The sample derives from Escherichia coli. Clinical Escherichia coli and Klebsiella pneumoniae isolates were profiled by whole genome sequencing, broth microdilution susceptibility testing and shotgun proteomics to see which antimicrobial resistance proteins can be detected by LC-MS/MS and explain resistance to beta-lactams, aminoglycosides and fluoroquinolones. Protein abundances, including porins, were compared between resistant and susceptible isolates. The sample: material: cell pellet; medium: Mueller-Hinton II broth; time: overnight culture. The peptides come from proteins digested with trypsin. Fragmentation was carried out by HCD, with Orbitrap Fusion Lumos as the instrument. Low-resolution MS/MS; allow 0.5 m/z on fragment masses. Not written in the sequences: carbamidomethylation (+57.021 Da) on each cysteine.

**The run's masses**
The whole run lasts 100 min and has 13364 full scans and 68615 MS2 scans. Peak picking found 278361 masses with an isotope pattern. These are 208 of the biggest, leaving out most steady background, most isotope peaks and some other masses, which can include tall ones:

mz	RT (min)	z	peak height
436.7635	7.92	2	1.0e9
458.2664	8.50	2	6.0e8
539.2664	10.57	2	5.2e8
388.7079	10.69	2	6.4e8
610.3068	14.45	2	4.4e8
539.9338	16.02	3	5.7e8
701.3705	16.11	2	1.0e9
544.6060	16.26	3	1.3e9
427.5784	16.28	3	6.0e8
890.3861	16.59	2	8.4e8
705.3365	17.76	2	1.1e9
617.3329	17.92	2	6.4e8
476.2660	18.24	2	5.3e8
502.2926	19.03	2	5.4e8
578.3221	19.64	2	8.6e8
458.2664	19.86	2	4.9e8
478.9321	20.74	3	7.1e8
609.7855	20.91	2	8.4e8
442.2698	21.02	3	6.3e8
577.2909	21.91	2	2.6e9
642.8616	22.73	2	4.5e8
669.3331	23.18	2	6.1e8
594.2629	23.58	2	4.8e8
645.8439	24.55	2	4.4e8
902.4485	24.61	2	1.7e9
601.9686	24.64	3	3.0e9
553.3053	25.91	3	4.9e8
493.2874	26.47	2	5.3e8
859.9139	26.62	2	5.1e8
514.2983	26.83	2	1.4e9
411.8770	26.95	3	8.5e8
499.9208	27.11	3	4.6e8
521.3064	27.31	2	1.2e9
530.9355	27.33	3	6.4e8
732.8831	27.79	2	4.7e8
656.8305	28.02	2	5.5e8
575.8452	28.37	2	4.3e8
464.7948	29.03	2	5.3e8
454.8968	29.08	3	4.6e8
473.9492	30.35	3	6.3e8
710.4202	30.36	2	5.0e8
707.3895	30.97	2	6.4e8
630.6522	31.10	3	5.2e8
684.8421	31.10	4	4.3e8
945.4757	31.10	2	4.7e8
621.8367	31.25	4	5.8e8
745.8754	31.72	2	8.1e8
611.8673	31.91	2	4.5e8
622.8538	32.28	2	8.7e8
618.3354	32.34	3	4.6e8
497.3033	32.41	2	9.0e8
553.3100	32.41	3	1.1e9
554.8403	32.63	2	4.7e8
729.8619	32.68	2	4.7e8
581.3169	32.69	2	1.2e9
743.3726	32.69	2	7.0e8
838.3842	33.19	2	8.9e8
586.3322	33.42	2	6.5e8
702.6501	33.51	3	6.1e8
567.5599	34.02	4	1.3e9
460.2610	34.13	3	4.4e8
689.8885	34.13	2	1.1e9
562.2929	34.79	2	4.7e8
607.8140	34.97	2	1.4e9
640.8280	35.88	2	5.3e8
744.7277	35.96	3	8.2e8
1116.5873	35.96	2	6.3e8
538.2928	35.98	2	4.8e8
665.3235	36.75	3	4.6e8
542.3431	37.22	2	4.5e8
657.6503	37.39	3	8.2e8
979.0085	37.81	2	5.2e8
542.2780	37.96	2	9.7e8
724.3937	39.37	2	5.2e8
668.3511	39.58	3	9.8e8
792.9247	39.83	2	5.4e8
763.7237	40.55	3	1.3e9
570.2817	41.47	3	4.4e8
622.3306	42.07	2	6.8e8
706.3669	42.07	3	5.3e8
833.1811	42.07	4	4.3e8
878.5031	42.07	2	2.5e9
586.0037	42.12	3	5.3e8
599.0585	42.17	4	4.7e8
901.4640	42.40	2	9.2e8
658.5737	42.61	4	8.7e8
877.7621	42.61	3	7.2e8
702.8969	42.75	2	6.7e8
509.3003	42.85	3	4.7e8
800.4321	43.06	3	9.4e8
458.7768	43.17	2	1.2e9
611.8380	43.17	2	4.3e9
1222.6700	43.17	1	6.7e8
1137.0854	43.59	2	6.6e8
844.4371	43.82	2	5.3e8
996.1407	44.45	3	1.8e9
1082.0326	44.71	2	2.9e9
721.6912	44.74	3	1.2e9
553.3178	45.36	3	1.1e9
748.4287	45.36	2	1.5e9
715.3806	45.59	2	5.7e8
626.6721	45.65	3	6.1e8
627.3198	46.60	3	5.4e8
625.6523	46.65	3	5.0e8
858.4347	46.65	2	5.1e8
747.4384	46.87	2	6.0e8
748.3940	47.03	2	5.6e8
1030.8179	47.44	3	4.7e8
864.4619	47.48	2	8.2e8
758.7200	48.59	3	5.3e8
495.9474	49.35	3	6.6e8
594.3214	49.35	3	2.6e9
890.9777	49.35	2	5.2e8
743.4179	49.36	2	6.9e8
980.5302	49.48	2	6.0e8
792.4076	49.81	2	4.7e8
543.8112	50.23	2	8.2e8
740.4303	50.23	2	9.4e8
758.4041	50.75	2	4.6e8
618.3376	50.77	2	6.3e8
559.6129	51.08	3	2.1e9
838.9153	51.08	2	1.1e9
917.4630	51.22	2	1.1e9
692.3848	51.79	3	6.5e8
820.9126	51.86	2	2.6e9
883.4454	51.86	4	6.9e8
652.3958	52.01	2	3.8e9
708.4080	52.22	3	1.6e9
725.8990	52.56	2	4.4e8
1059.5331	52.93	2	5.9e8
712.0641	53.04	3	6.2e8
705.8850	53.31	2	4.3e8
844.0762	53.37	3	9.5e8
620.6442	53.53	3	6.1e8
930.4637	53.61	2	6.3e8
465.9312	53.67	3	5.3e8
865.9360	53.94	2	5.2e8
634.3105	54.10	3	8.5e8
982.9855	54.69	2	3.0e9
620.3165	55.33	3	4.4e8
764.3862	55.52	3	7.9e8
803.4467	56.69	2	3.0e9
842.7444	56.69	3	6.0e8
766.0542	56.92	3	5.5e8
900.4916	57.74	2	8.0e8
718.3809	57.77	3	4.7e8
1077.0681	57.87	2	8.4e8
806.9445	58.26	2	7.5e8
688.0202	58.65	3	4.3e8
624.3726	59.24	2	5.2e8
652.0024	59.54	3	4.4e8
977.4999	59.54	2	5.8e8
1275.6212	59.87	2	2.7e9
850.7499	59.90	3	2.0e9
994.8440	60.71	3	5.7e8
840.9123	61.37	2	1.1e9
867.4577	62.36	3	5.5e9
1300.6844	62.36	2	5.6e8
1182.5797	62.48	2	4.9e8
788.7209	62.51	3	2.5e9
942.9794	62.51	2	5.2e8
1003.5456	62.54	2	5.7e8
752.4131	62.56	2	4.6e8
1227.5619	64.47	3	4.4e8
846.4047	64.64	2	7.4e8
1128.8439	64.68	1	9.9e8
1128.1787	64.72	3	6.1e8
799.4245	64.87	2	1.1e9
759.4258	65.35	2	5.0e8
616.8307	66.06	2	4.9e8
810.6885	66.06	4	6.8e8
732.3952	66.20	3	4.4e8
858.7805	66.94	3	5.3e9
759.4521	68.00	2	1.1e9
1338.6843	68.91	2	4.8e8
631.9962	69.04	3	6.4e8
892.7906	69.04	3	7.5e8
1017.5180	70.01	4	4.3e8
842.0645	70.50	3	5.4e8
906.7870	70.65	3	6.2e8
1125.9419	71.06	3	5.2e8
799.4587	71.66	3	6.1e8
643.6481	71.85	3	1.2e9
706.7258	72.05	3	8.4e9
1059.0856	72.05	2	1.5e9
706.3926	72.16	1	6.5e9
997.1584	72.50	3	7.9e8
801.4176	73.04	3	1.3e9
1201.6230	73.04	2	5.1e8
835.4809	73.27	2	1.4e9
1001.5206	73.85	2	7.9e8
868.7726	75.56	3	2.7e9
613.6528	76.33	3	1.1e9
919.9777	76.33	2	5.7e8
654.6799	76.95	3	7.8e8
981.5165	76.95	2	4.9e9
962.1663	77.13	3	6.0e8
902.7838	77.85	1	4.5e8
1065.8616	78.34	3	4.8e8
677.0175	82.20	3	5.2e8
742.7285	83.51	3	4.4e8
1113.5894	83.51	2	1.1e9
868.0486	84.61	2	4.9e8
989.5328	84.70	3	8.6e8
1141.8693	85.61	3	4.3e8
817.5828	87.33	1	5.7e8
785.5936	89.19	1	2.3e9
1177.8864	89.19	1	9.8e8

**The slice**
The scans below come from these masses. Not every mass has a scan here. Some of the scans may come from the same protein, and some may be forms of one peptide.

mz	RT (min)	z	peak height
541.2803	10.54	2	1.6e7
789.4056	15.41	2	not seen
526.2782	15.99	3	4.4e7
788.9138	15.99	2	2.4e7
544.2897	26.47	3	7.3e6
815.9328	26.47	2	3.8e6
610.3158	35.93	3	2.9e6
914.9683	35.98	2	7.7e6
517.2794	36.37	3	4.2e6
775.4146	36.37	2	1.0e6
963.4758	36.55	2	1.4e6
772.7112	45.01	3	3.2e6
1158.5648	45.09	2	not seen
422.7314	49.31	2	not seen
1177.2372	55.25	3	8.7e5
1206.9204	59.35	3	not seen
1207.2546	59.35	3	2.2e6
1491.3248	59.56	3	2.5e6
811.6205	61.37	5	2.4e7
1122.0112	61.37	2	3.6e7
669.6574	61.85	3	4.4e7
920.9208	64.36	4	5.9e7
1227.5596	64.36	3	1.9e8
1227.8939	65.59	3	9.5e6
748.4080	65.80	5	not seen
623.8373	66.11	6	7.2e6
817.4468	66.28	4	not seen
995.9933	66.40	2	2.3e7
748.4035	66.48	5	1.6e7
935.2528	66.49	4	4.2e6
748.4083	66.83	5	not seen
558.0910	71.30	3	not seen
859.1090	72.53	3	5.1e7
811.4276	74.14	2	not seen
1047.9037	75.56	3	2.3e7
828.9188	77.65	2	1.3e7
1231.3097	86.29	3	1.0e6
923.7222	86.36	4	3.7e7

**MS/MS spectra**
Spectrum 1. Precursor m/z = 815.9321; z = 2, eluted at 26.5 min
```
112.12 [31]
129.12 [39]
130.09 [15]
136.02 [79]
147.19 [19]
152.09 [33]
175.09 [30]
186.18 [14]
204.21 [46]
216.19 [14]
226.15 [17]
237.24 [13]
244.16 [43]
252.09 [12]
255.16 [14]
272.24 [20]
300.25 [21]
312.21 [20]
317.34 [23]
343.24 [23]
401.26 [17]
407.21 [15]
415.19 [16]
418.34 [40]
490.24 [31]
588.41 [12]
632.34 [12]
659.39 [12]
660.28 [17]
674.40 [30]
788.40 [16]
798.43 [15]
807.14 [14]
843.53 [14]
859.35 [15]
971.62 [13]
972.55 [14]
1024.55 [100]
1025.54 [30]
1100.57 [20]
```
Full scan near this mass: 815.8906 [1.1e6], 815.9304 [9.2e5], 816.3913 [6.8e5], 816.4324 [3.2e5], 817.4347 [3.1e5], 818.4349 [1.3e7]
Ranked matches:
#1 SSYANHQALAGLTLGK 99%
From: NADPH-dependent 7-cyano-7-deazaguanine reductase (queF, Q8X6S9)
Ion assignments: 129.12 = y1-H2O | 136.02 = Y immonium | 147.19 = y1 | 175.09 = b2 | 186.18 = y2-H2O | 204.21 = y2 | 300.25 = y3-NH3 | 317.34 = y3 | 401.26 = y4-NH3 | 418.34 = y4 | 588.41 = y6 | 632.34 = a6 | 659.39 = y7 | 660.28 = b6 | 788.40 = b7 | 807.14 = precursor-H2O++ | 843.53 = y9 | 859.35 = b8 | 971.62 = y10 | 972.55 = b9 | 1100.57 = b11

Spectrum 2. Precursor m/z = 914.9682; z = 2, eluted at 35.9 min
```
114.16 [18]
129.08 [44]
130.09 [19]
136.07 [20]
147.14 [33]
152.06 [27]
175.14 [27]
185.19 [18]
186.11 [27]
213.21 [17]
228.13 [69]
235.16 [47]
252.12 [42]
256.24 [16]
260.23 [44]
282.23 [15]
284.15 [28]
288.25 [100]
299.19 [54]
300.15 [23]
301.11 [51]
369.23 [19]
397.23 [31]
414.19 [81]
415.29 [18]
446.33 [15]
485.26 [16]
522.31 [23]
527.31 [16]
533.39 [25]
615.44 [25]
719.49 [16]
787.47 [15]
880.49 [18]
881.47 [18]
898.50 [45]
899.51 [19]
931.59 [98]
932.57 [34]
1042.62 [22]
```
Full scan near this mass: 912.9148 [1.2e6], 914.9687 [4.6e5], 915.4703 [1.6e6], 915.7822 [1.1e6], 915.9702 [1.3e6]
Ranked matches:
#1 (ac)-ANADLDKQPDSVSSVLK 99%
From: HTH-type transcriptional regulator KdgR (kdgR, P76268)
Ion assignments: 114.16 = b1 | 129.08 = y1-H2O | 147.14 = y1 | 228.13 = b2 | 260.23 = y2 | 282.23 = b3-NH3 | 299.19 = b3 | 397.23 = b4-NH3 | 414.19 = b4 | 415.29 = b4 isotope | 446.33 = y4 | 527.31 = b5 | 533.39 = y5 | 615.44 = y6-NH3 | 719.49 = y7 | 880.49 = b8-H2O | 898.50 = b8 | 899.51 = b8 isotope | 931.59 = y9 | 932.57 = y9 isotope | 1042.62 = y10-NH3

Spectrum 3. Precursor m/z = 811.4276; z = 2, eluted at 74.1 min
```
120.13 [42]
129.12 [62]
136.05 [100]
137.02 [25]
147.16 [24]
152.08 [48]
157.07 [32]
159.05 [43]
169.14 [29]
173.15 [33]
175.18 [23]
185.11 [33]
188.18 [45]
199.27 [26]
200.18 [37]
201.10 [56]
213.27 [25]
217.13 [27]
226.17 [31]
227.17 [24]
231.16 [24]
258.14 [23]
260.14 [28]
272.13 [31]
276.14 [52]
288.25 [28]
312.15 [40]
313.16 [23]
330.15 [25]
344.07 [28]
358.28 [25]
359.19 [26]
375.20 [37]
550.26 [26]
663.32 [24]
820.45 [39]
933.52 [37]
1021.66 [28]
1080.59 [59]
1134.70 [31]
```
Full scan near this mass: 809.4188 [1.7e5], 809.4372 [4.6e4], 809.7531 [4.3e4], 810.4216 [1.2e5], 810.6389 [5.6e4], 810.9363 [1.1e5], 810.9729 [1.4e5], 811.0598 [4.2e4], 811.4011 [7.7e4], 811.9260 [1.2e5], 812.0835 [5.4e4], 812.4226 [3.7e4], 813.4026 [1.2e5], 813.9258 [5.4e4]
Ranked matches:
#1 SGMVLLDDFGDIVLK 99%
From: Putative membrane protein IgaA homolog (yrfF, P58720)
Ion assignments: 120.13 = F immonium | 129.12 = y1-H2O | 147.16 = y1 | 258.14 = b3-H2O | 260.14 = y2 | 276.14 = b3 | 359.19 = y3 | 375.20 = b4 | 1021.66 = y9 | 1134.70 = y10

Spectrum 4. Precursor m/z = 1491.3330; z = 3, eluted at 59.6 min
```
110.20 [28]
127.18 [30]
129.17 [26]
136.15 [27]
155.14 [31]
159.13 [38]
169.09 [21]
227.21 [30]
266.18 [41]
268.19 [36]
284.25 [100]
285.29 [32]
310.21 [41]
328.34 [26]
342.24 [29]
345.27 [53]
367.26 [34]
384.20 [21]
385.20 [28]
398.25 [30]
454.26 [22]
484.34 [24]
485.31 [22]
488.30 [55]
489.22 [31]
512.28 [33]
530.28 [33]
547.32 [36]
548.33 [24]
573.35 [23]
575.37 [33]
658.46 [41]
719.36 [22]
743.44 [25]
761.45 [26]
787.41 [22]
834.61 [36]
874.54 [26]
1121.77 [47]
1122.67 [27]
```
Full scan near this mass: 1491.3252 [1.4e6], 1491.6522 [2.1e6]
Ranked matches:
#1 GPETYGNCSTLQFCDVGGVWPVAIGHPCYGCNEEGIGFHK via the M+2 peak 80%
From: Hydrogenase-2 small chain (hybO, P69743), if the peptide is right
Ion assignments: 110.20 = H immonium | 127.18 = a2 | 129.17 = y1-H2O | 136.15 = Y immonium | 155.14 = b2 | 159.13 = W immonium | 266.18 = y2-H2O or b3-H2O | 284.25 = y2 | 367.26 = b4-H2O | 385.20 = b4 | 488.30 = y4 | 530.28 = b5-H2O | 658.46 = y6 | 719.36 = b7 | 787.41 = y7 | 834.61 = y14++ | 1121.77 = y20++

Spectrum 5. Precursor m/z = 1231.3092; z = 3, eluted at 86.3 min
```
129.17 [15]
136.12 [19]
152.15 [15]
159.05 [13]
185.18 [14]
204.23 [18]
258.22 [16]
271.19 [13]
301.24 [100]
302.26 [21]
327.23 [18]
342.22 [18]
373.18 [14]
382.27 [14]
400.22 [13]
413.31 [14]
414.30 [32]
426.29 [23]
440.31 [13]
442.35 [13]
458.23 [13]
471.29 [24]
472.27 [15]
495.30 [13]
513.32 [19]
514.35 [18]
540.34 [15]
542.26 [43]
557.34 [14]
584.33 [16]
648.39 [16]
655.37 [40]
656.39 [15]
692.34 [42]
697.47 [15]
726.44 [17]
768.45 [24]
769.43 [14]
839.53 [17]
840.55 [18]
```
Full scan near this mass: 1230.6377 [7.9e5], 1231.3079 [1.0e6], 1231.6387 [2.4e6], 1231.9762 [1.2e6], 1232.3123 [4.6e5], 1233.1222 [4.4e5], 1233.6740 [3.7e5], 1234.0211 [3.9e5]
Ranked matches:
#1 AAEGAAAIIAIGSCSAWGGVAAAGVNPTGAVSLQEVLPGK 90%
From: Hydrogenase-2 small chain (hybO, P69743)
Ion assignments: 129.17 = y1-H2O | 159.05 = W immonium | 204.23 = y2 | 301.24 = y3 | 382.27 = b5-H2O | 400.22 = b5 | 414.30 = y4 | 442.35 = y8++ | 471.29 = b6 | 513.32 = y5 | 542.26 = b7 | 655.37 = b8 | 656.39 = b8 isotope | 768.45 = b9 | 769.43 = b9 isotope | 839.53 = b10

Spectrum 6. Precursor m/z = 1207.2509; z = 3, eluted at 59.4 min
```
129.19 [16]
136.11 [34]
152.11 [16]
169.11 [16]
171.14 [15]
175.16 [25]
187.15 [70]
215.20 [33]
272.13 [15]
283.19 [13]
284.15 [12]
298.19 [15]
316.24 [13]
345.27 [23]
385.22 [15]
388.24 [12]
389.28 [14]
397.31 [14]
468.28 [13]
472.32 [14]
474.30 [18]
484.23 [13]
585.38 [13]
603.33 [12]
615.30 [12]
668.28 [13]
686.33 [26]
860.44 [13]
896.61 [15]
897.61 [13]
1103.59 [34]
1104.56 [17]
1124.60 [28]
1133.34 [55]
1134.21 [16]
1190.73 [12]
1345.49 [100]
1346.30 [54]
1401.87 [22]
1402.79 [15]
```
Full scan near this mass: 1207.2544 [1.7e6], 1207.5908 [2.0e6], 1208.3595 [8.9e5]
Ranked matches:
#1 TITSTEALLPVLDQVREQGYGEDNEEQEEGLR via the M+1 peak 45%
#2 TITSTEALLPVLDQVREQGYGEDN(deam)EEQEEGLR 20%
#3 TITSTEALLPVLDQVREQ(deam)GYGEDNEEQEEGLR 10%
#4 TITSTEALLPVLDQ(deam)VREQGYGEDNEEQEEGLR 10%
From: HTH-type transcriptional regulator KdgR (kdgR, P76268)
Ion assignments (first sequence): 136.11 = Y immonium | 175.16 = y1 | 187.15 = a2 | 215.20 = b2 | 298.19 = b3-H2O | 316.24 = b3 | 345.27 = y3 | 385.22 = b4-H2O | 474.30 = y4 | 585.38 = y5-H2O | 603.33 = y5 | 615.30 = b6-H2O | 686.33 = b7-H2O | 860.44 = y7 | 1103.59 = y9 | 1104.56 = y9 isotope | 1133.34 = y19++ | 1190.73 = y20++ | 1345.49 = y23++ | 1401.87 = y24++

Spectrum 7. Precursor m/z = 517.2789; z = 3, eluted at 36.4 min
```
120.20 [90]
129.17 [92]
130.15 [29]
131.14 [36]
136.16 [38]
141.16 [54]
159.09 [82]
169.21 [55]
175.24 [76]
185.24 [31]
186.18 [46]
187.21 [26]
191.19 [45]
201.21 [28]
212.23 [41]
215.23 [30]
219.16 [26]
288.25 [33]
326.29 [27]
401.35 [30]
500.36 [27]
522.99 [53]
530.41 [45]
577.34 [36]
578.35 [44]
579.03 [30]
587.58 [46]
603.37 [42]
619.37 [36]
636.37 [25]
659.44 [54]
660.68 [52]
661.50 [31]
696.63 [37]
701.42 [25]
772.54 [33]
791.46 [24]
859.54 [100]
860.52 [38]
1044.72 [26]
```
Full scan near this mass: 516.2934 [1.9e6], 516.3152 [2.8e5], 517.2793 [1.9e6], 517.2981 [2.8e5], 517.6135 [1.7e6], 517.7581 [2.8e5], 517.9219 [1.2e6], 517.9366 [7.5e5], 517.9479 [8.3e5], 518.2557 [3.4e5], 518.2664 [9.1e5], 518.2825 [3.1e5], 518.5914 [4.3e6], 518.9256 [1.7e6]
Ranked matches:
#1 GTAFEGKSLEEIIR 99%
From: Superoxide dismutase [Fe] (sodB, P0AGD5)
Ion assignments: 120.20 = F immonium | 131.14 = a2 | 141.16 = b2-H2O | 159.09 = b2 | 175.24 = y1 | 201.21 = y3++ | 288.25 = y2 | 401.35 = y3 | 522.99 = y9++ | 530.41 = y4 | 587.58 = y10++ | 659.44 = y5 | 696.63 = y12++ | 772.54 = y6 | 859.54 = y7 | 860.52 = y7 isotope | 1044.72 = y9

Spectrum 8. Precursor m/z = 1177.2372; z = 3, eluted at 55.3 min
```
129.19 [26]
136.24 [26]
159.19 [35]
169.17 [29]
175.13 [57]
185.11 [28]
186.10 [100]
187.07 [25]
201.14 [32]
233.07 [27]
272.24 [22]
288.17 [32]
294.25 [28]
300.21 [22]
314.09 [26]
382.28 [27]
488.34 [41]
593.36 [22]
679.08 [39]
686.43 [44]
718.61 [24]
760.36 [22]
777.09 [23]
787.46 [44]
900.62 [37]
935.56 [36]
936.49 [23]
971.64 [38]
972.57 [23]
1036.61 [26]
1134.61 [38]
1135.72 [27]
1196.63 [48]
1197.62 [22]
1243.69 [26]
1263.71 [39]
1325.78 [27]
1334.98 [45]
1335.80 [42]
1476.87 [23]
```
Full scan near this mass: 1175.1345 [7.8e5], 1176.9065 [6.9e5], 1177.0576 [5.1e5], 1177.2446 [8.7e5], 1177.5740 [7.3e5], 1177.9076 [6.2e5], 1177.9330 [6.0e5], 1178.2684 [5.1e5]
Ranked matches:
#1 EMAESVTNPQRPPVIWIGAQECTGCTESLLR 90%
From: Hydrogenase-2 small chain (hybO, P69743)
Ion assignments: 159.19 = W immonium | 175.13 = y1 | 233.07 = a2 | 288.17 = y2 | 314.09 = b3-H2O | 488.34 = y4 | 718.61 = y6 | 935.56 = y8 | 936.49 = y8 isotope | 1036.61 = y9 | 1134.61 = y30+++ | 1196.63 = y10 | 1197.62 = y10 isotope | 1243.69 = b11 | 1325.78 = y11 | 1334.98 = y23++

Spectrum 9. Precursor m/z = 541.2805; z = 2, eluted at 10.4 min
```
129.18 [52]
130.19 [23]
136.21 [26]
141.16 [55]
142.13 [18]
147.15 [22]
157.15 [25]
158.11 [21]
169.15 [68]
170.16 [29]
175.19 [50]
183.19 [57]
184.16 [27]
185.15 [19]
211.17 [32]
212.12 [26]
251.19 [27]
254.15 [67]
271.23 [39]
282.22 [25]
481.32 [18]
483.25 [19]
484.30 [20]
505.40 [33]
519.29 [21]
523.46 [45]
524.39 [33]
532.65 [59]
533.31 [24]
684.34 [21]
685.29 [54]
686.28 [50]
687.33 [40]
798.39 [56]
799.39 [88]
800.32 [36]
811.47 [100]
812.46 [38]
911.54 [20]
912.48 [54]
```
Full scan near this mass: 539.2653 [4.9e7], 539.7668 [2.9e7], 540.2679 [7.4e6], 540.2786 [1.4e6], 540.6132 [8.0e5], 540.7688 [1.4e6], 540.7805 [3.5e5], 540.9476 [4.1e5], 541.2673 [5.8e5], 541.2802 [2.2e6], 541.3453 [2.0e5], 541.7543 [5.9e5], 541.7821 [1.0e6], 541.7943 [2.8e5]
Ranked matches:
#1 NRPTFAYGR 99%
From: Hydrogenase-2 small chain (hybO, P69743)
Ion assignments: 136.21 = Y immonium | 157.15 = y1-H2O | 175.19 = y1 | 254.15 = b2-NH3 | 271.23 = b2 | 484.30 = y8++ | 532.65 = precursor-H2O++ | 811.47 = y7 | 812.46 = y7 isotope

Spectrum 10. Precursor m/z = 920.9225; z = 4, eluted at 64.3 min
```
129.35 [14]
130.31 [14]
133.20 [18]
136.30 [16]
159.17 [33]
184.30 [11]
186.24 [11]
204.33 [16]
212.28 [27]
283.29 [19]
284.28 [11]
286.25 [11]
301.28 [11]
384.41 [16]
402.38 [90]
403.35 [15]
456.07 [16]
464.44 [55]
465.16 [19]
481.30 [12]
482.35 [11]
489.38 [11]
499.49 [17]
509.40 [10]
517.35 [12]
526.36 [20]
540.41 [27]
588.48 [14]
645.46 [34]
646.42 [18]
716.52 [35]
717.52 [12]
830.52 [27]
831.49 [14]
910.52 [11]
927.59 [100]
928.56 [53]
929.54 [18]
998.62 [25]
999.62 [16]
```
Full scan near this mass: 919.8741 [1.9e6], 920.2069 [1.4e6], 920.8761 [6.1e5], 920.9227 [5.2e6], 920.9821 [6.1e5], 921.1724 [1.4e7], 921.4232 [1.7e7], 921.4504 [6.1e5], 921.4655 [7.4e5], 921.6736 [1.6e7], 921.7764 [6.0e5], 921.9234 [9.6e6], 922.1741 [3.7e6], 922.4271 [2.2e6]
Ranked matches:
#1 SSEGGVFNNAAQVWNHTFYWNCLAPNAGGEPTGK 90%
From: Superoxide dismutase [Fe] (sodB, P0AGD5)
Ion assignments: 130.31 = y1-NH3 | 136.30 = Y immonium | 159.17 = W immonium | 186.24 = y2-H2O | 204.33 = y2 | 286.25 = b3-H2O | 384.41 = y4-H2O | 402.38 = y4 | 403.35 = y4 isotope | 464.44 = y10++ | 489.38 = a6 | 517.35 = b6 | 588.48 = y6 | 645.46 = y7 | 716.52 = y8 | 717.52 = y8 isotope | 830.52 = y9 | 831.49 = y9 isotope | 910.52 = y10-NH3 | 927.59 = y10 | 928.56 = y10 isotope | 998.62 = y11 | 999.62 = y11 isotope

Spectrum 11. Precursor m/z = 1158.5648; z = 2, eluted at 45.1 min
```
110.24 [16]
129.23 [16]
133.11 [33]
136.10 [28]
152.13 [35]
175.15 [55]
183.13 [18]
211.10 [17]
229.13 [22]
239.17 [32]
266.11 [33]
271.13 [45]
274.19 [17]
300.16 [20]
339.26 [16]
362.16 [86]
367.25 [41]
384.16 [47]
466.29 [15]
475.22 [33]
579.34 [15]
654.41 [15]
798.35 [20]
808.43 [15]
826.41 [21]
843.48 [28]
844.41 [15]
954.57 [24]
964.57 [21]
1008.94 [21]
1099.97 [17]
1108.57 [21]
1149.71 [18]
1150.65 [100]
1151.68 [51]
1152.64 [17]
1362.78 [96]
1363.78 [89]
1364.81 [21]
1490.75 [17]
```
Ranked matches:
#1 SNCLITHQPDWGSIQIQYR 50%
#2 SNCLITHQPDWGSLQIQYR 50%
I/L variants: identical fragment masses.
From: NADPH-dependent 7-cyano-7-deazaguanine reductase (queF, Q8X6S9)
Ion assignments (first sequence): 110.24 = H immonium | 136.10 = Y immonium | 175.15 = y1 | 362.16 = b3 | 466.29 = y3 | 475.22 = b4 | 579.34 = y4 | 798.35 = a7 | 808.43 = b7-H2O | 826.41 = b7 | 954.57 = b8 | 964.57 = y8 | 1149.71 = precursor-H2O++ | 1150.65 = y9 | 1151.68 = y9 isotope | 1362.78 = y11 | 1363.78 = y11 isotope | 1490.75 = y12

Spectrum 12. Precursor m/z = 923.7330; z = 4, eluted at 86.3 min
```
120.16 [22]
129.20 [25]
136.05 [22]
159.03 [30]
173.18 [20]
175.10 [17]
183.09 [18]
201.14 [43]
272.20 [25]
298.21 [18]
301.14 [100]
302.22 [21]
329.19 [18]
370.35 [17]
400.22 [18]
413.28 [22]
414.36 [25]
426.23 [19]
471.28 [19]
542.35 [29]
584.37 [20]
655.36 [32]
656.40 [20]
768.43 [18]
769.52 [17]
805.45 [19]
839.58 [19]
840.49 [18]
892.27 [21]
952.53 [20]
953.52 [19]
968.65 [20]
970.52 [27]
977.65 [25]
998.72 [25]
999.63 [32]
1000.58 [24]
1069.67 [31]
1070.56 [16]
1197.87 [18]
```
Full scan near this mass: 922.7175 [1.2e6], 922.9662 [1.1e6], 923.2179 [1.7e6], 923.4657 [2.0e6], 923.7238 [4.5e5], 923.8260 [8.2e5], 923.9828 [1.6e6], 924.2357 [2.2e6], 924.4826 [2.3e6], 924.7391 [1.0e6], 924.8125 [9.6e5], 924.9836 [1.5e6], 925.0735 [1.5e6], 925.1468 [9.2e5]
The same neutral mass as scan 5, in a different charge state and at about the same time. The peaks in common include that scan's b5, b6, b7, b8, b9, b10, y3 and y4.
Ranked matches:
#1 AAEGAAAIIAIGSCSAWGGVAAAGVNPTGAVSLQEVLPGK 90%
From: Hydrogenase-2 small chain (hybO, P69743)
Ion assignments: 129.20 = y1-H2O | 159.03 = W immonium | 272.20 = b3 | 301.14 = y3 | 329.19 = b4 | 400.22 = b5 | 414.36 = y4 | 471.28 = b6 | 542.35 = b7 | 655.36 = b8 | 768.43 = b9 | 839.58 = b10 | 952.53 = b11 | 970.52 = y9 | 1069.67 = y10 | 1070.56 = y10 isotope | 1197.87 = b27++ or y12

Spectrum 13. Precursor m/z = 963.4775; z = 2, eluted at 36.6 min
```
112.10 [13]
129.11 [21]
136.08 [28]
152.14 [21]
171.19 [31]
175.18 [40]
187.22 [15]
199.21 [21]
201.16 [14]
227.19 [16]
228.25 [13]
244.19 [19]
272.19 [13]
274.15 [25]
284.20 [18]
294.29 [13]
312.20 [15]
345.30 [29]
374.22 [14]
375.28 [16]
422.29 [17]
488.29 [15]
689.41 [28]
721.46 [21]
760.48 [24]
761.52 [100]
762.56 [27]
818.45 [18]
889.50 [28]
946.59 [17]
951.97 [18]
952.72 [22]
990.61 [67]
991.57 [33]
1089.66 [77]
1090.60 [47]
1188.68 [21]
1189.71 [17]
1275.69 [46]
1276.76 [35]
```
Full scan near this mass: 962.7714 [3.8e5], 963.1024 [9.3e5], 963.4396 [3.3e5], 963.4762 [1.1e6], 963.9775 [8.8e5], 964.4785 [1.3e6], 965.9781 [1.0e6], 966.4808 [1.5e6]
Ranked matches:
#1 LTSEGYSVVTAESGAEGLR 99%
From: Transcriptional regulatory protein QseF (qseF, P0AFU5)
Ion assignments: 136.08 = Y immonium | 175.18 = y1 | 187.22 = a2 | 274.15 = a3 | 284.20 = b3-H2O | 345.30 = y3 | 488.29 = b5 | 689.41 = y7 | 818.45 = y8 | 889.50 = y9 | 990.61 = y10 | 991.57 = y10 isotope | 1089.66 = y11 | 1090.60 = y11 isotope | 1188.68 = y12 | 1189.71 = y12 isotope | 1275.69 = y13 | 1276.76 = y13 isotope

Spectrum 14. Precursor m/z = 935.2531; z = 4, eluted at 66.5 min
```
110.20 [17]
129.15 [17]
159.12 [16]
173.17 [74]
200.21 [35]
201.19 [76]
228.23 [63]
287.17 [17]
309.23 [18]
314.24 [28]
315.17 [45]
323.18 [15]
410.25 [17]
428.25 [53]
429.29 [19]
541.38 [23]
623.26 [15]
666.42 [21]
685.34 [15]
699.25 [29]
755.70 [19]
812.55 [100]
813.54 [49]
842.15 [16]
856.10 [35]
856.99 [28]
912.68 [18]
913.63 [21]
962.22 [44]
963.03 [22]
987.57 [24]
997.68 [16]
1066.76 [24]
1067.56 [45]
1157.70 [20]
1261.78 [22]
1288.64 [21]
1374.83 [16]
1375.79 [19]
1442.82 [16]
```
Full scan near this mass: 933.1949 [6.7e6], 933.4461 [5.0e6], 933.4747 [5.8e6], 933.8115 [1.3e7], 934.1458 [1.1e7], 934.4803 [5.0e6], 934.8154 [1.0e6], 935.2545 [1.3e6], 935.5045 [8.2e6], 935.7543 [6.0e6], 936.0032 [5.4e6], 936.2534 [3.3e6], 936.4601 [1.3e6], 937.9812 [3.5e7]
Ranked matches:
#1 TVINIPGCPPNPHNFLATVAHIITYGKPPKLDDK 90%
From: Hydrogenase-2 small chain (hybO, P69743)
Ion assignments: 110.20 = H immonium | 129.15 = y1-H2O | 173.17 = a2 | 201.19 = b2 | 314.24 = b3 | 410.25 = b4-H2O | 428.25 = b4 | 429.29 = b4 isotope | 541.38 = b5 | 812.55 = y7 | 813.54 = y7 isotope | 962.22 = y26+++ | 997.68 = y9 | 1066.76 = y29+++ | 1261.78 = y11 | 1288.64 = y23++ | 1374.83 = y12

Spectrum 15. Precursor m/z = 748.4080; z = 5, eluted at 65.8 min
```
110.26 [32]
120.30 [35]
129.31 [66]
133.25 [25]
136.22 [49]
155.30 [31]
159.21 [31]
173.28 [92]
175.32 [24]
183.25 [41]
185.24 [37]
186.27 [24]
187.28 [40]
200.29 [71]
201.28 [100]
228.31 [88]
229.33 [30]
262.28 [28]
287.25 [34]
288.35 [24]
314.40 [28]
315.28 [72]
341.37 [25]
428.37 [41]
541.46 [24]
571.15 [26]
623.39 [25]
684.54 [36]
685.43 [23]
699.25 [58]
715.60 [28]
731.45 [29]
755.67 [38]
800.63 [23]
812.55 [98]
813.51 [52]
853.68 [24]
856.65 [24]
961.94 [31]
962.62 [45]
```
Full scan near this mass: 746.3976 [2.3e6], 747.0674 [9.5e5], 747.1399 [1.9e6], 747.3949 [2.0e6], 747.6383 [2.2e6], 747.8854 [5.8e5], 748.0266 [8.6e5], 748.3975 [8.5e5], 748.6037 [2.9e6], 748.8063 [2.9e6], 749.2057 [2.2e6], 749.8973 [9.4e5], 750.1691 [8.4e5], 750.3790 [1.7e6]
The same neutral mass as scan 14, at another charge. Shared peaks include scan 14's b2, b3, b4, b5, y7 and y26+++.
Ranked matches:
#1 TVINIPGCPPNPHNFLATVAHIITYGKPPKLDDK 90%
From: Hydrogenase-2 small chain (hybO, P69743)
Ion assignments: 110.26 = H immonium | 120.30 = F immonium | 136.22 = Y immonium | 173.28 = a2 | 201.28 = b2 | 262.28 = y2 | 314.40 = b3 | 428.37 = b4 | 541.46 = b5 | 715.60 = y6 | 812.55 = y7 | 813.51 = y7 isotope | 961.94 = y26+++

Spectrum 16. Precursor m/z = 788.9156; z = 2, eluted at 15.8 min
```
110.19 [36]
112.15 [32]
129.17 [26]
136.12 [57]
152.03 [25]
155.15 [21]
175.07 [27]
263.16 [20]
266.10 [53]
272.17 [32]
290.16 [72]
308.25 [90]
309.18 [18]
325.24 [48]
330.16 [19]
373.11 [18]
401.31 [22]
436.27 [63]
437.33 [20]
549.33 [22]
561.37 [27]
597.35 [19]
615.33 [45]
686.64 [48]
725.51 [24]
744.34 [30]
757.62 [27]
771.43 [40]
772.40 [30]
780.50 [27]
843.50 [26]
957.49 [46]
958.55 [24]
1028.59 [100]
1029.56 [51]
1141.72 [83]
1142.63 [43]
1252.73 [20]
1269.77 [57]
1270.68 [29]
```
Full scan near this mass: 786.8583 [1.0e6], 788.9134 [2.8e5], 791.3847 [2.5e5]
Ranked matches:
#1 GIHQLANVENQTPR 99%
From: Hydrogenase-2 small chain (hybO, P69743)
Ion assignments: 110.19 = H immonium | 175.07 = y1 | 272.17 = y2 | 290.16 = b3-H2O | 308.25 = b3 | 373.11 = y3 | 436.27 = b4 | 437.33 = b4 isotope | 549.33 = b5 | 597.35 = y5-H2O | 615.33 = y5 | 744.34 = y6 | 843.50 = y7 | 957.49 = y8 | 958.55 = y8 isotope | 1028.59 = y9 | 1029.56 = y9 isotope | 1141.72 = y10 | 1142.63 = y10 isotope | 1252.73 = y11-NH3 | 1269.77 = y11 | 1270.68 = y11 isotope

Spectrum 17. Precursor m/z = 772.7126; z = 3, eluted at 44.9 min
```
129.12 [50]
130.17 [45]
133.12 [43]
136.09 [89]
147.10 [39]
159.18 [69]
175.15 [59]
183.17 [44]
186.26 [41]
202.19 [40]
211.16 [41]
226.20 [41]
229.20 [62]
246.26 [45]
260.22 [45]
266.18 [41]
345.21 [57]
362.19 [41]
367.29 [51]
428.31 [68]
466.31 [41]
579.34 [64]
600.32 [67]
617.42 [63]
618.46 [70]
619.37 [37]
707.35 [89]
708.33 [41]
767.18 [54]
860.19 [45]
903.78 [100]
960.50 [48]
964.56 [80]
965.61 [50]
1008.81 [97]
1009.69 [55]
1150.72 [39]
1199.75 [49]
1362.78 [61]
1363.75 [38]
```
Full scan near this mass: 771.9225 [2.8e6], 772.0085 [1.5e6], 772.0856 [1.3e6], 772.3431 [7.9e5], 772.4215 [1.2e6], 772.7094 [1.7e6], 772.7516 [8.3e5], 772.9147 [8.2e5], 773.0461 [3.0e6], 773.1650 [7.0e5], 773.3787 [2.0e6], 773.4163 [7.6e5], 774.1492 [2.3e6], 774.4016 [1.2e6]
Ranked matches:
#1 SNCLITHQPDWGSIQIQYR 50%
#2 SNCLITHQPDWGSLQIQYR 50%
I/L variants: identical fragment masses.
From: NADPH-dependent 7-cyano-7-deazaguanine reductase (queF, Q8X6S9)
Ion assignments (first sequence): 136.09 = Y immonium | 159.18 = W immonium | 175.15 = y1 | 202.19 = b2 | 362.19 = b3 | 466.31 = y3 | 579.34 = y4 | 707.35 = y5 | 708.33 = y5 isotope | 964.56 = y8 | 965.61 = y8 isotope | 1150.72 = y9 | 1362.78 = y11 | 1363.75 = y11 isotope

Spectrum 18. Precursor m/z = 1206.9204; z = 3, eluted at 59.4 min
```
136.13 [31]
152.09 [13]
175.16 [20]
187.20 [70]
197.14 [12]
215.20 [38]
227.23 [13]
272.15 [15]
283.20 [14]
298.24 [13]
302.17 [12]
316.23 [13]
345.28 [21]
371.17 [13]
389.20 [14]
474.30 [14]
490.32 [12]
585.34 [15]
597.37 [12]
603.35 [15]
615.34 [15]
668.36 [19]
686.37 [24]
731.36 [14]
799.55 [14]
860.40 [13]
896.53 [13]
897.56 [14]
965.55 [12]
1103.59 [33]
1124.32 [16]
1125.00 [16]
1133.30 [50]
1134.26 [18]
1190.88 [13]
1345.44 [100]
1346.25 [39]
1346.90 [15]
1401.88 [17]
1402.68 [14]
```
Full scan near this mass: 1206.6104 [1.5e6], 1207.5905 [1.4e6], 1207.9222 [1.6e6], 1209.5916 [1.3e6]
Ranked matches:
#1 TITSTEALLPVLDQVREQGYGEDNEEQEEGLR 90%
From: HTH-type transcriptional regulator KdgR (kdgR, P76268)
Ion assignments: 136.13 = Y immonium | 175.16 = y1 | 187.20 = a2 | 197.14 = b2-H2O | 215.20 = b2 | 298.24 = b3-H2O | 302.17 = y5++ | 316.23 = b3 | 345.28 = y3 | 474.30 = y4 | 585.34 = y5-H2O | 603.35 = y5 | 615.34 = b6-H2O | 686.37 = b7-H2O | 731.36 = y6 | 799.55 = b8-H2O | 860.40 = y7 | 1103.59 = y9 | 1133.30 = y19++ | 1190.88 = y20++ | 1345.44 = y23++ | 1401.88 = y24++

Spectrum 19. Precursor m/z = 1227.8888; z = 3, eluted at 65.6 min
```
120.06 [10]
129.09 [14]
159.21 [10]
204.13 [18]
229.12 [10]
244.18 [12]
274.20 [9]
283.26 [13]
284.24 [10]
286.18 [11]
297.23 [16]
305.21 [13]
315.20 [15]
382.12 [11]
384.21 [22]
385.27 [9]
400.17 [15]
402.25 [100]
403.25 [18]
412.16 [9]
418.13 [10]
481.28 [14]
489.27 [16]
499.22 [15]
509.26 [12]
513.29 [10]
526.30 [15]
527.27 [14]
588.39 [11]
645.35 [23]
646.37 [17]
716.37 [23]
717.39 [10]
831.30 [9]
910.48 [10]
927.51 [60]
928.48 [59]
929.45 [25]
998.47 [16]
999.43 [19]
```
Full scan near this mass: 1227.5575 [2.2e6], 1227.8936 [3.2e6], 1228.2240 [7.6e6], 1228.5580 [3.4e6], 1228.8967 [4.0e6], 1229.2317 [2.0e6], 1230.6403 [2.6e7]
Ranked matches:
#1 SSEGGVFNNAAQVWNHTFYWNCLAPN(deam)AGGEPTGK 40%
#2 SSEGGVFNNAAQVWNHTFYWN(deam)CLAPNAGGEPTGK 10%
#3 SSEGGVFNN(deam)AAQVWNHTFYWNCLAPNAGGEPTGK 10%
#4 SSEGGVFNNAAQVWN(deam)HTFYWNCLAPNAGGEPTGK 10%
These differ only in where the modification sits.
From: Superoxide dismutase [Fe] (sodB, P0AGD5), if the peptide is right
Ion assignments (first sequence): 120.06 = F immonium | 129.09 = y1-H2O | 159.21 = W immonium | 204.13 = y2 | 305.21 = y3 | 384.21 = y4-H2O | 400.17 = b5-H2O | 402.25 = y4 | 403.25 = y4 isotope | 418.13 = b5 | 489.27 = a6 | 499.22 = b6-H2O | 513.29 = y5-H2O | 588.39 = y6 | 645.35 = y7 | 716.37 = y8 | 717.39 = y8 isotope | 831.30 = y9 | 910.48 = y10-H2O | 928.48 = y10 | 929.45 = y10 isotope | 999.43 = y11

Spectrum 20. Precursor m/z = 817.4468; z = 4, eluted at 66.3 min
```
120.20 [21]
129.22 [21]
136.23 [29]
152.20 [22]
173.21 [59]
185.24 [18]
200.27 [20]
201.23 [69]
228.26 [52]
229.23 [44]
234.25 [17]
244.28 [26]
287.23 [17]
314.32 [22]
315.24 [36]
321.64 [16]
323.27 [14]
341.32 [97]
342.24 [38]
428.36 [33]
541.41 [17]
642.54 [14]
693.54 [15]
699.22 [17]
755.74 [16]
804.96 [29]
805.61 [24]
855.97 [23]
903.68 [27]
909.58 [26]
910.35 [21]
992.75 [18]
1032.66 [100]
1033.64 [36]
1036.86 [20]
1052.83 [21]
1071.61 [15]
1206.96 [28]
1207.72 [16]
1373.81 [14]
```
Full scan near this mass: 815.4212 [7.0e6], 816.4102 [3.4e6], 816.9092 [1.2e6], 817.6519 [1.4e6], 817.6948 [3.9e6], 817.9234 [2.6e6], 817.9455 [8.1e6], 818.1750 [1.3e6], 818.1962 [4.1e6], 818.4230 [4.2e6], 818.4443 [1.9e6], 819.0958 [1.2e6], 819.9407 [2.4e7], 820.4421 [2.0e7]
Compared with scan 14, the neutral mass is about 471.23 Da lighter. The peaks in common include scan 14's b2, b3, b4 and b5. Shifted by that mass, divided by the ion's charge: that scan's y7 to 341.32 (y3 here), y12 to 903.68 (y8 here), y23++ to 1052.83 (y19++ here), y29+++ to 909.58 (y25+++ here).
Ranked matches:
#1 TVINIPGCPPNPHNFLATVAHIITYGKPPK 90%
From: Hydrogenase-2 small chain (hybO, P69743)
Ion assignments: 120.20 = F immonium | 129.22 = y1-H2O | 136.23 = Y immonium | 173.21 = a2 | 201.23 = b2 | 244.28 = y2 | 314.32 = b3 | 323.27 = y3-H2O | 341.32 = y3 | 428.36 = b4 | 541.41 = b5 | 804.96 = y15++ or y22+++ | 903.68 = y8 | 909.58 = y25+++ | 1032.66 = b10-NH3 | 1033.64 = b10-NH3 isotope | 1052.83 = y19++ | 1206.96 = y22++

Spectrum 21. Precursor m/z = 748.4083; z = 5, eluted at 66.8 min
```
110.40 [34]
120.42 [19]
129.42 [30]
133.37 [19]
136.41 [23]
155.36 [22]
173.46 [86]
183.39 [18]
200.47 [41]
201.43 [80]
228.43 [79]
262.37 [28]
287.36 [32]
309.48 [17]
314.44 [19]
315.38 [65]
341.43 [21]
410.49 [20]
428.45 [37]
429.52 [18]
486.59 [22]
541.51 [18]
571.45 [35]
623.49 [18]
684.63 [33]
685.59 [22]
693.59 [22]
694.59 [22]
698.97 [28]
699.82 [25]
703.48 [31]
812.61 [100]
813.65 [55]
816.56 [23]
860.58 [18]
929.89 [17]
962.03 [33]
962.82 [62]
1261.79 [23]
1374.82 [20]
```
Same precursor as scan 15. The peaks in common include scan 15's b2, b3, b4, b5, y2, y7 and y26+++.
Ranked matches:
#1 TVINIPGCPPNPHNFLATVAHIITYGKPPKLDDK 90%
From: Hydrogenase-2 small chain (hybO, P69743)
Ion assignments: 110.40 = H immonium | 120.42 = F immonium | 136.41 = Y immonium | 173.46 = a2 | 183.39 = b2-H2O | 201.43 = b2 | 262.37 = y2 | 314.44 = b3 | 410.49 = b4-H2O | 428.45 = b4 | 541.51 = b5 | 812.61 = y7 | 813.65 = y7 isotope | 860.58 = b24+++ | 929.89 = y25+++ | 962.03 = y26+++ | 1261.79 = y11 | 1374.82 = y12

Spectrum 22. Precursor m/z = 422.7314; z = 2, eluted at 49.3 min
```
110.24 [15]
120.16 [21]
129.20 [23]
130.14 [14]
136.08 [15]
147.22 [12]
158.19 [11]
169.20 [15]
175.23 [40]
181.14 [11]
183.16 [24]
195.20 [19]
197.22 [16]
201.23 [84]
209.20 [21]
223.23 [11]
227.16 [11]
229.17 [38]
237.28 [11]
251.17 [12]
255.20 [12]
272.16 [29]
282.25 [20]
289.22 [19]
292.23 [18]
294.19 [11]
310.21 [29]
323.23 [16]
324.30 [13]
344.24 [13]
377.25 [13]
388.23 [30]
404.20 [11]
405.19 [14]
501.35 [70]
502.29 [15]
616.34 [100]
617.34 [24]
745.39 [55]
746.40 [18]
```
Ranked matches:
#1 DIDINVR 95%
From: Transcriptional regulatory protein QseF (qseF, P0AFU5)
Ion assignments: 175.23 = y1 | 201.23 = a2 | 229.17 = b2 | 251.17 = y4++ | 344.24 = b3 | 388.23 = y3 | 501.35 = y4 | 502.29 = y4 isotope | 616.34 = y5 | 617.34 = y5 isotope

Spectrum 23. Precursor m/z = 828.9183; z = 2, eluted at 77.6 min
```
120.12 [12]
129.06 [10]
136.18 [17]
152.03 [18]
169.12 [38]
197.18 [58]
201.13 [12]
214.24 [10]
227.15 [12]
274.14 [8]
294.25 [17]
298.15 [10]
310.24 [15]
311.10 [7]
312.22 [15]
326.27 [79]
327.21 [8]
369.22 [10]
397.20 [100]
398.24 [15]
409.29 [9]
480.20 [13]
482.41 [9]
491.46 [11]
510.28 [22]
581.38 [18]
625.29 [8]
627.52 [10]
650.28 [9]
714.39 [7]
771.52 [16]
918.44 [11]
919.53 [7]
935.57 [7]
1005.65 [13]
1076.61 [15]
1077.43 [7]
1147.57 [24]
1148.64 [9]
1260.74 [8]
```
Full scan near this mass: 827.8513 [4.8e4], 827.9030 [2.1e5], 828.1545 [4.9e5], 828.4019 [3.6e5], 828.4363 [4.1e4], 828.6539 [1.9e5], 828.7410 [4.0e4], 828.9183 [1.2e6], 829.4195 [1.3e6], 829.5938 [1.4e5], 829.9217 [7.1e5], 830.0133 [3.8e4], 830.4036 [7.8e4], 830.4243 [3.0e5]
Ranked matches:
#1 (+26)-VAEAIAASFGSFADFK 90%
From: Superoxide dismutase [Fe] (sodB, P0AGD5)
Ion assignments: 120.12 = F immonium | 129.06 = y1-H2O | 169.12 = a2 | 197.18 = b2 | 294.25 = y2 | 298.15 = a3 | 326.27 = b3 | 369.22 = a4 | 397.20 = b4 | 398.24 = b4 isotope | 409.29 = y3 | 480.20 = y4 | 482.41 = a5 | 510.28 = b5 | 581.38 = b6 | 627.52 = y5 | 714.39 = y6 | 771.52 = y7 | 918.44 = y8 | 919.53 = y8 isotope | 1005.65 = y9 | 1076.61 = y10 | 1077.43 = y10 isotope | 1147.57 = y11 | 1148.64 = y11 isotope | 1260.74 = y12

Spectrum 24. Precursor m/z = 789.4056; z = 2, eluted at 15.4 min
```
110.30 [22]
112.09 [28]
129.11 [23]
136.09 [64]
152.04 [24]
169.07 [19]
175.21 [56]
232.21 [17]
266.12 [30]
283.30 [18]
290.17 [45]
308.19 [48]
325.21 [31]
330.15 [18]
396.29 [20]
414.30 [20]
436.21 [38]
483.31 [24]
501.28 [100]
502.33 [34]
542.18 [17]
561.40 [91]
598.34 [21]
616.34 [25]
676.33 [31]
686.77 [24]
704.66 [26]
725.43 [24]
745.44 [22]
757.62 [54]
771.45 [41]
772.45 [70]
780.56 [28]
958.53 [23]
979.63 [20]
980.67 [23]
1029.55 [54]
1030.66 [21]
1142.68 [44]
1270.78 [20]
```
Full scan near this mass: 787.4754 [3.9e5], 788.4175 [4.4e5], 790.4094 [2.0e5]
Against scan 16, the neutral mass is about 0.98 Da heavier. Recurring here: that scan's b3, b4 and y1.
Ranked matches:
#1 GIHQLANVEN(deam)QTPR 95%
From: Hydrogenase-2 small chain (hybO, P69743)
Ion assignments: 175.21 = y1 | 290.17 = b3-H2O | 308.19 = b3 | 436.21 = b4 | 483.31 = y4-H2O | 501.28 = y4 | 502.33 = y4 isotope | 598.34 = y5-H2O | 616.34 = y5 | 704.66 = y12++ | 745.44 = y6 | 780.56 = precursor-H2O++ | 958.53 = y8 | 1029.55 = y9 | 1030.66 = y9 isotope | 1142.68 = y10 | 1270.78 = y11

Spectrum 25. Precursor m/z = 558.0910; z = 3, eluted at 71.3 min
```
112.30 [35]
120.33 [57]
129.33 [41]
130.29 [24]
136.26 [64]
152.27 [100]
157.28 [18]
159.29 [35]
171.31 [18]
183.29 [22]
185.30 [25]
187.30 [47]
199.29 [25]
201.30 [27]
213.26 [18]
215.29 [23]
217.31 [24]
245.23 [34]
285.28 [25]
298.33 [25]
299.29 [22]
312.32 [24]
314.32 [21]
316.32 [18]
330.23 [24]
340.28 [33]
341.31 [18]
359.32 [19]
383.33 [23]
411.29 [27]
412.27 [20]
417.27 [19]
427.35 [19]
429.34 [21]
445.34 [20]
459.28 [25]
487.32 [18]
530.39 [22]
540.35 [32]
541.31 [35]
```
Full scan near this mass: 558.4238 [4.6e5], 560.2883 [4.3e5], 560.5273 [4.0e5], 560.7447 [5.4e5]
Ranked matches: none found

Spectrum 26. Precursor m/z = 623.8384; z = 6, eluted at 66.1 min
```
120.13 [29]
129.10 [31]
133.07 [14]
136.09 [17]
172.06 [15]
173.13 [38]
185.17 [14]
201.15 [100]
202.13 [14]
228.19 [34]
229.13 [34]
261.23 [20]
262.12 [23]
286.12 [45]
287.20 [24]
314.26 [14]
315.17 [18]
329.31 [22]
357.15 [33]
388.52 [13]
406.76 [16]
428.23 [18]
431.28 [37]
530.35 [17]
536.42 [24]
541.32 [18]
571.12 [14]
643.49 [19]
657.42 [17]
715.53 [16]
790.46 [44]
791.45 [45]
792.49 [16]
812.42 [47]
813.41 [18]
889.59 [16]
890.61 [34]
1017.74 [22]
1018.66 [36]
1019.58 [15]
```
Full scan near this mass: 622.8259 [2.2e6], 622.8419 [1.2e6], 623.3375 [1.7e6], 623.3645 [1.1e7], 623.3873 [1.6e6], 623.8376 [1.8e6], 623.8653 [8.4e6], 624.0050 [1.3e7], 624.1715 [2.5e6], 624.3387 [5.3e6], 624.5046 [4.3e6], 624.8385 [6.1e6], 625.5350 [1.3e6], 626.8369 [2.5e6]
The same neutral mass as scan 14, in a different charge state and at about the same time. The peaks in common include that scan's b2, b3, b4, b5 and y7.
Ranked matches:
#1 TVINIPGCPPNPHNFLATVAHIITYGKPPKLDDK 60%
From: Hydrogenase-2 small chain (hybO, P69743), if the peptide is right
Ion assignments: 120.13 = F immonium | 129.10 = y1-H2O | 136.09 = Y immonium | 173.13 = a2 | 201.15 = b2 | 262.12 = y2 | 286.12 = a3 | 314.26 = b3 | 406.76 = y7++ | 428.23 = b4 | 541.32 = b5 | 715.53 = y6 | 812.42 = y7 | 813.41 = y7 isotope

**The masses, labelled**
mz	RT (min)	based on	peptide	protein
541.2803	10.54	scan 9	NRPTFAYGR	hybO
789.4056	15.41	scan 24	GIHQLANVEN(deam)QTPR	hybO
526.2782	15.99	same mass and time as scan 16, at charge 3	GIHQLANVENQTPR	hybO
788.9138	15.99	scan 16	GIHQLANVENQTPR	hybO
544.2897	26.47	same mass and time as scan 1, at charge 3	SSYANHQALAGLTLGK	queF
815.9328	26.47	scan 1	SSYANHQALAGLTLGK	queF
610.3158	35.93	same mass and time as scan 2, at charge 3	(ac)-ANADLDKQPDSVSSVLK	kdgR
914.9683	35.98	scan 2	(ac)-ANADLDKQPDSVSSVLK	kdgR
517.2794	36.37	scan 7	GTAFEGKSLEEIIR	sodB
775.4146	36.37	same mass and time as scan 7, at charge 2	GTAFEGKSLEEIIR	sodB
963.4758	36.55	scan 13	LTSEGYSVVTAESGAEGLR	qseF
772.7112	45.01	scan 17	SNCLITHQPDWGSIQIQYR (I or L uncertain)	queF
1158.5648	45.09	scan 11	SNCLITHQPDWGSIQIQYR (I or L uncertain)	queF
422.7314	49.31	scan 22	DIDINVR	qseF
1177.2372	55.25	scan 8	EMAESVTNPQRPPVIWIGAQECTGCTESLLR	hybO
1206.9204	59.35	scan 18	TITSTEALLPVLDQVREQGYGEDNEEQEEGLR	kdgR
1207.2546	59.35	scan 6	TITSTEALLPVLDQVREQGYGEDNEEQEEGLR via the M+1 peak (modification uncertain)	kdgR
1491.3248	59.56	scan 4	GPETYGNCSTLQFCDVGGVWPVAIGHPCYGCNEEGIGFHK via the M+2 peak (uncertain)	hybO, if the peptide is right
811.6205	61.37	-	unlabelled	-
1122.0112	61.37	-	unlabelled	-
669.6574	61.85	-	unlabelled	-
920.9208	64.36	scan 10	SSEGGVFNNAAQVWNHTFYWNCLAPNAGGEPTGK	sodB
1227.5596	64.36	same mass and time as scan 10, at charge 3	SSEGGVFNNAAQVWNHTFYWNCLAPNAGGEPTGK	sodB
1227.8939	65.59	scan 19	SSEGGVFNNAAQVWNHTFYWNCLAPN(deam)AGGEPTGK (only a guess)	sodB, if the peptide is right
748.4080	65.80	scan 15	TVINIPGCPPNPHNFLATVAHIITYGKPPKLDDK	hybO
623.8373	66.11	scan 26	TVINIPGCPPNPHNFLATVAHIITYGKPPKLDDK (uncertain)	hybO, if the peptide is right
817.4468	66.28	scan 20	TVINIPGCPPNPHNFLATVAHIITYGKPPK	hybO
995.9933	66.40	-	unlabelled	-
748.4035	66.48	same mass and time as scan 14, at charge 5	TVINIPGCPPNPHNFLATVAHIITYGKPPKLDDK	hybO
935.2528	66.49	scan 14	TVINIPGCPPNPHNFLATVAHIITYGKPPKLDDK	hybO
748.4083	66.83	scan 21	TVINIPGCPPNPHNFLATVAHIITYGKPPKLDDK	hybO
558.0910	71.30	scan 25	unlabelled	-
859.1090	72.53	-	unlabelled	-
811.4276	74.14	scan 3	SGMVLLDDFGDIVLK	yrfF
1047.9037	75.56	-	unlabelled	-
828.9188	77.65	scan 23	(+26)-VAEAIAASFGSFADFK	sodB
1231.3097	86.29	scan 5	AAEGAAAIIAIGSCSAWGGVAAAGVNPTGAVSLQEVLPGK	hybO
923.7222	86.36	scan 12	AAEGAAAIIAIGSCSAWGGVAAAGVNPTGAVSLQEVLPGK	hybO

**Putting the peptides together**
- Scans 1, 11 and 17: 2 peptides of NADPH-dependent 7-cyano-7-deazaguanine reductase (queF, Q8X6S9). These scans cover residues 2-17 and 188-206 of its 282 residues.
- Scans 2, 6 and 18: 2 peptides of HTH-type transcriptional regulator KdgR (kdgR, P76268). These scans cover residues 2-18 and 176-207 of its 263 residues.
- Scans 5, 8, 9, 12, 14, 15, 16, 20, 21 and 24: 6 peptides of Hydrogenase-2 small chain (hybO, P69743). These scans cover residues 38-68, 144-226 and 305-318 of its 372 residues. Scans 4 and 26 may belong here too.
- Scans 7, 10 and 23: 3 peptides of Superoxide dismutase [Fe] (sodB, P0AGD5). These scans cover residues 45-108 of its 193 residues. Scan 19 may belong here too.
- Scans 13 and 22: 2 peptides of Transcriptional regulatory protein QseF (qseF, P0AFU5). These scans cover residues 25-43 and 265-271 of its 444 residues.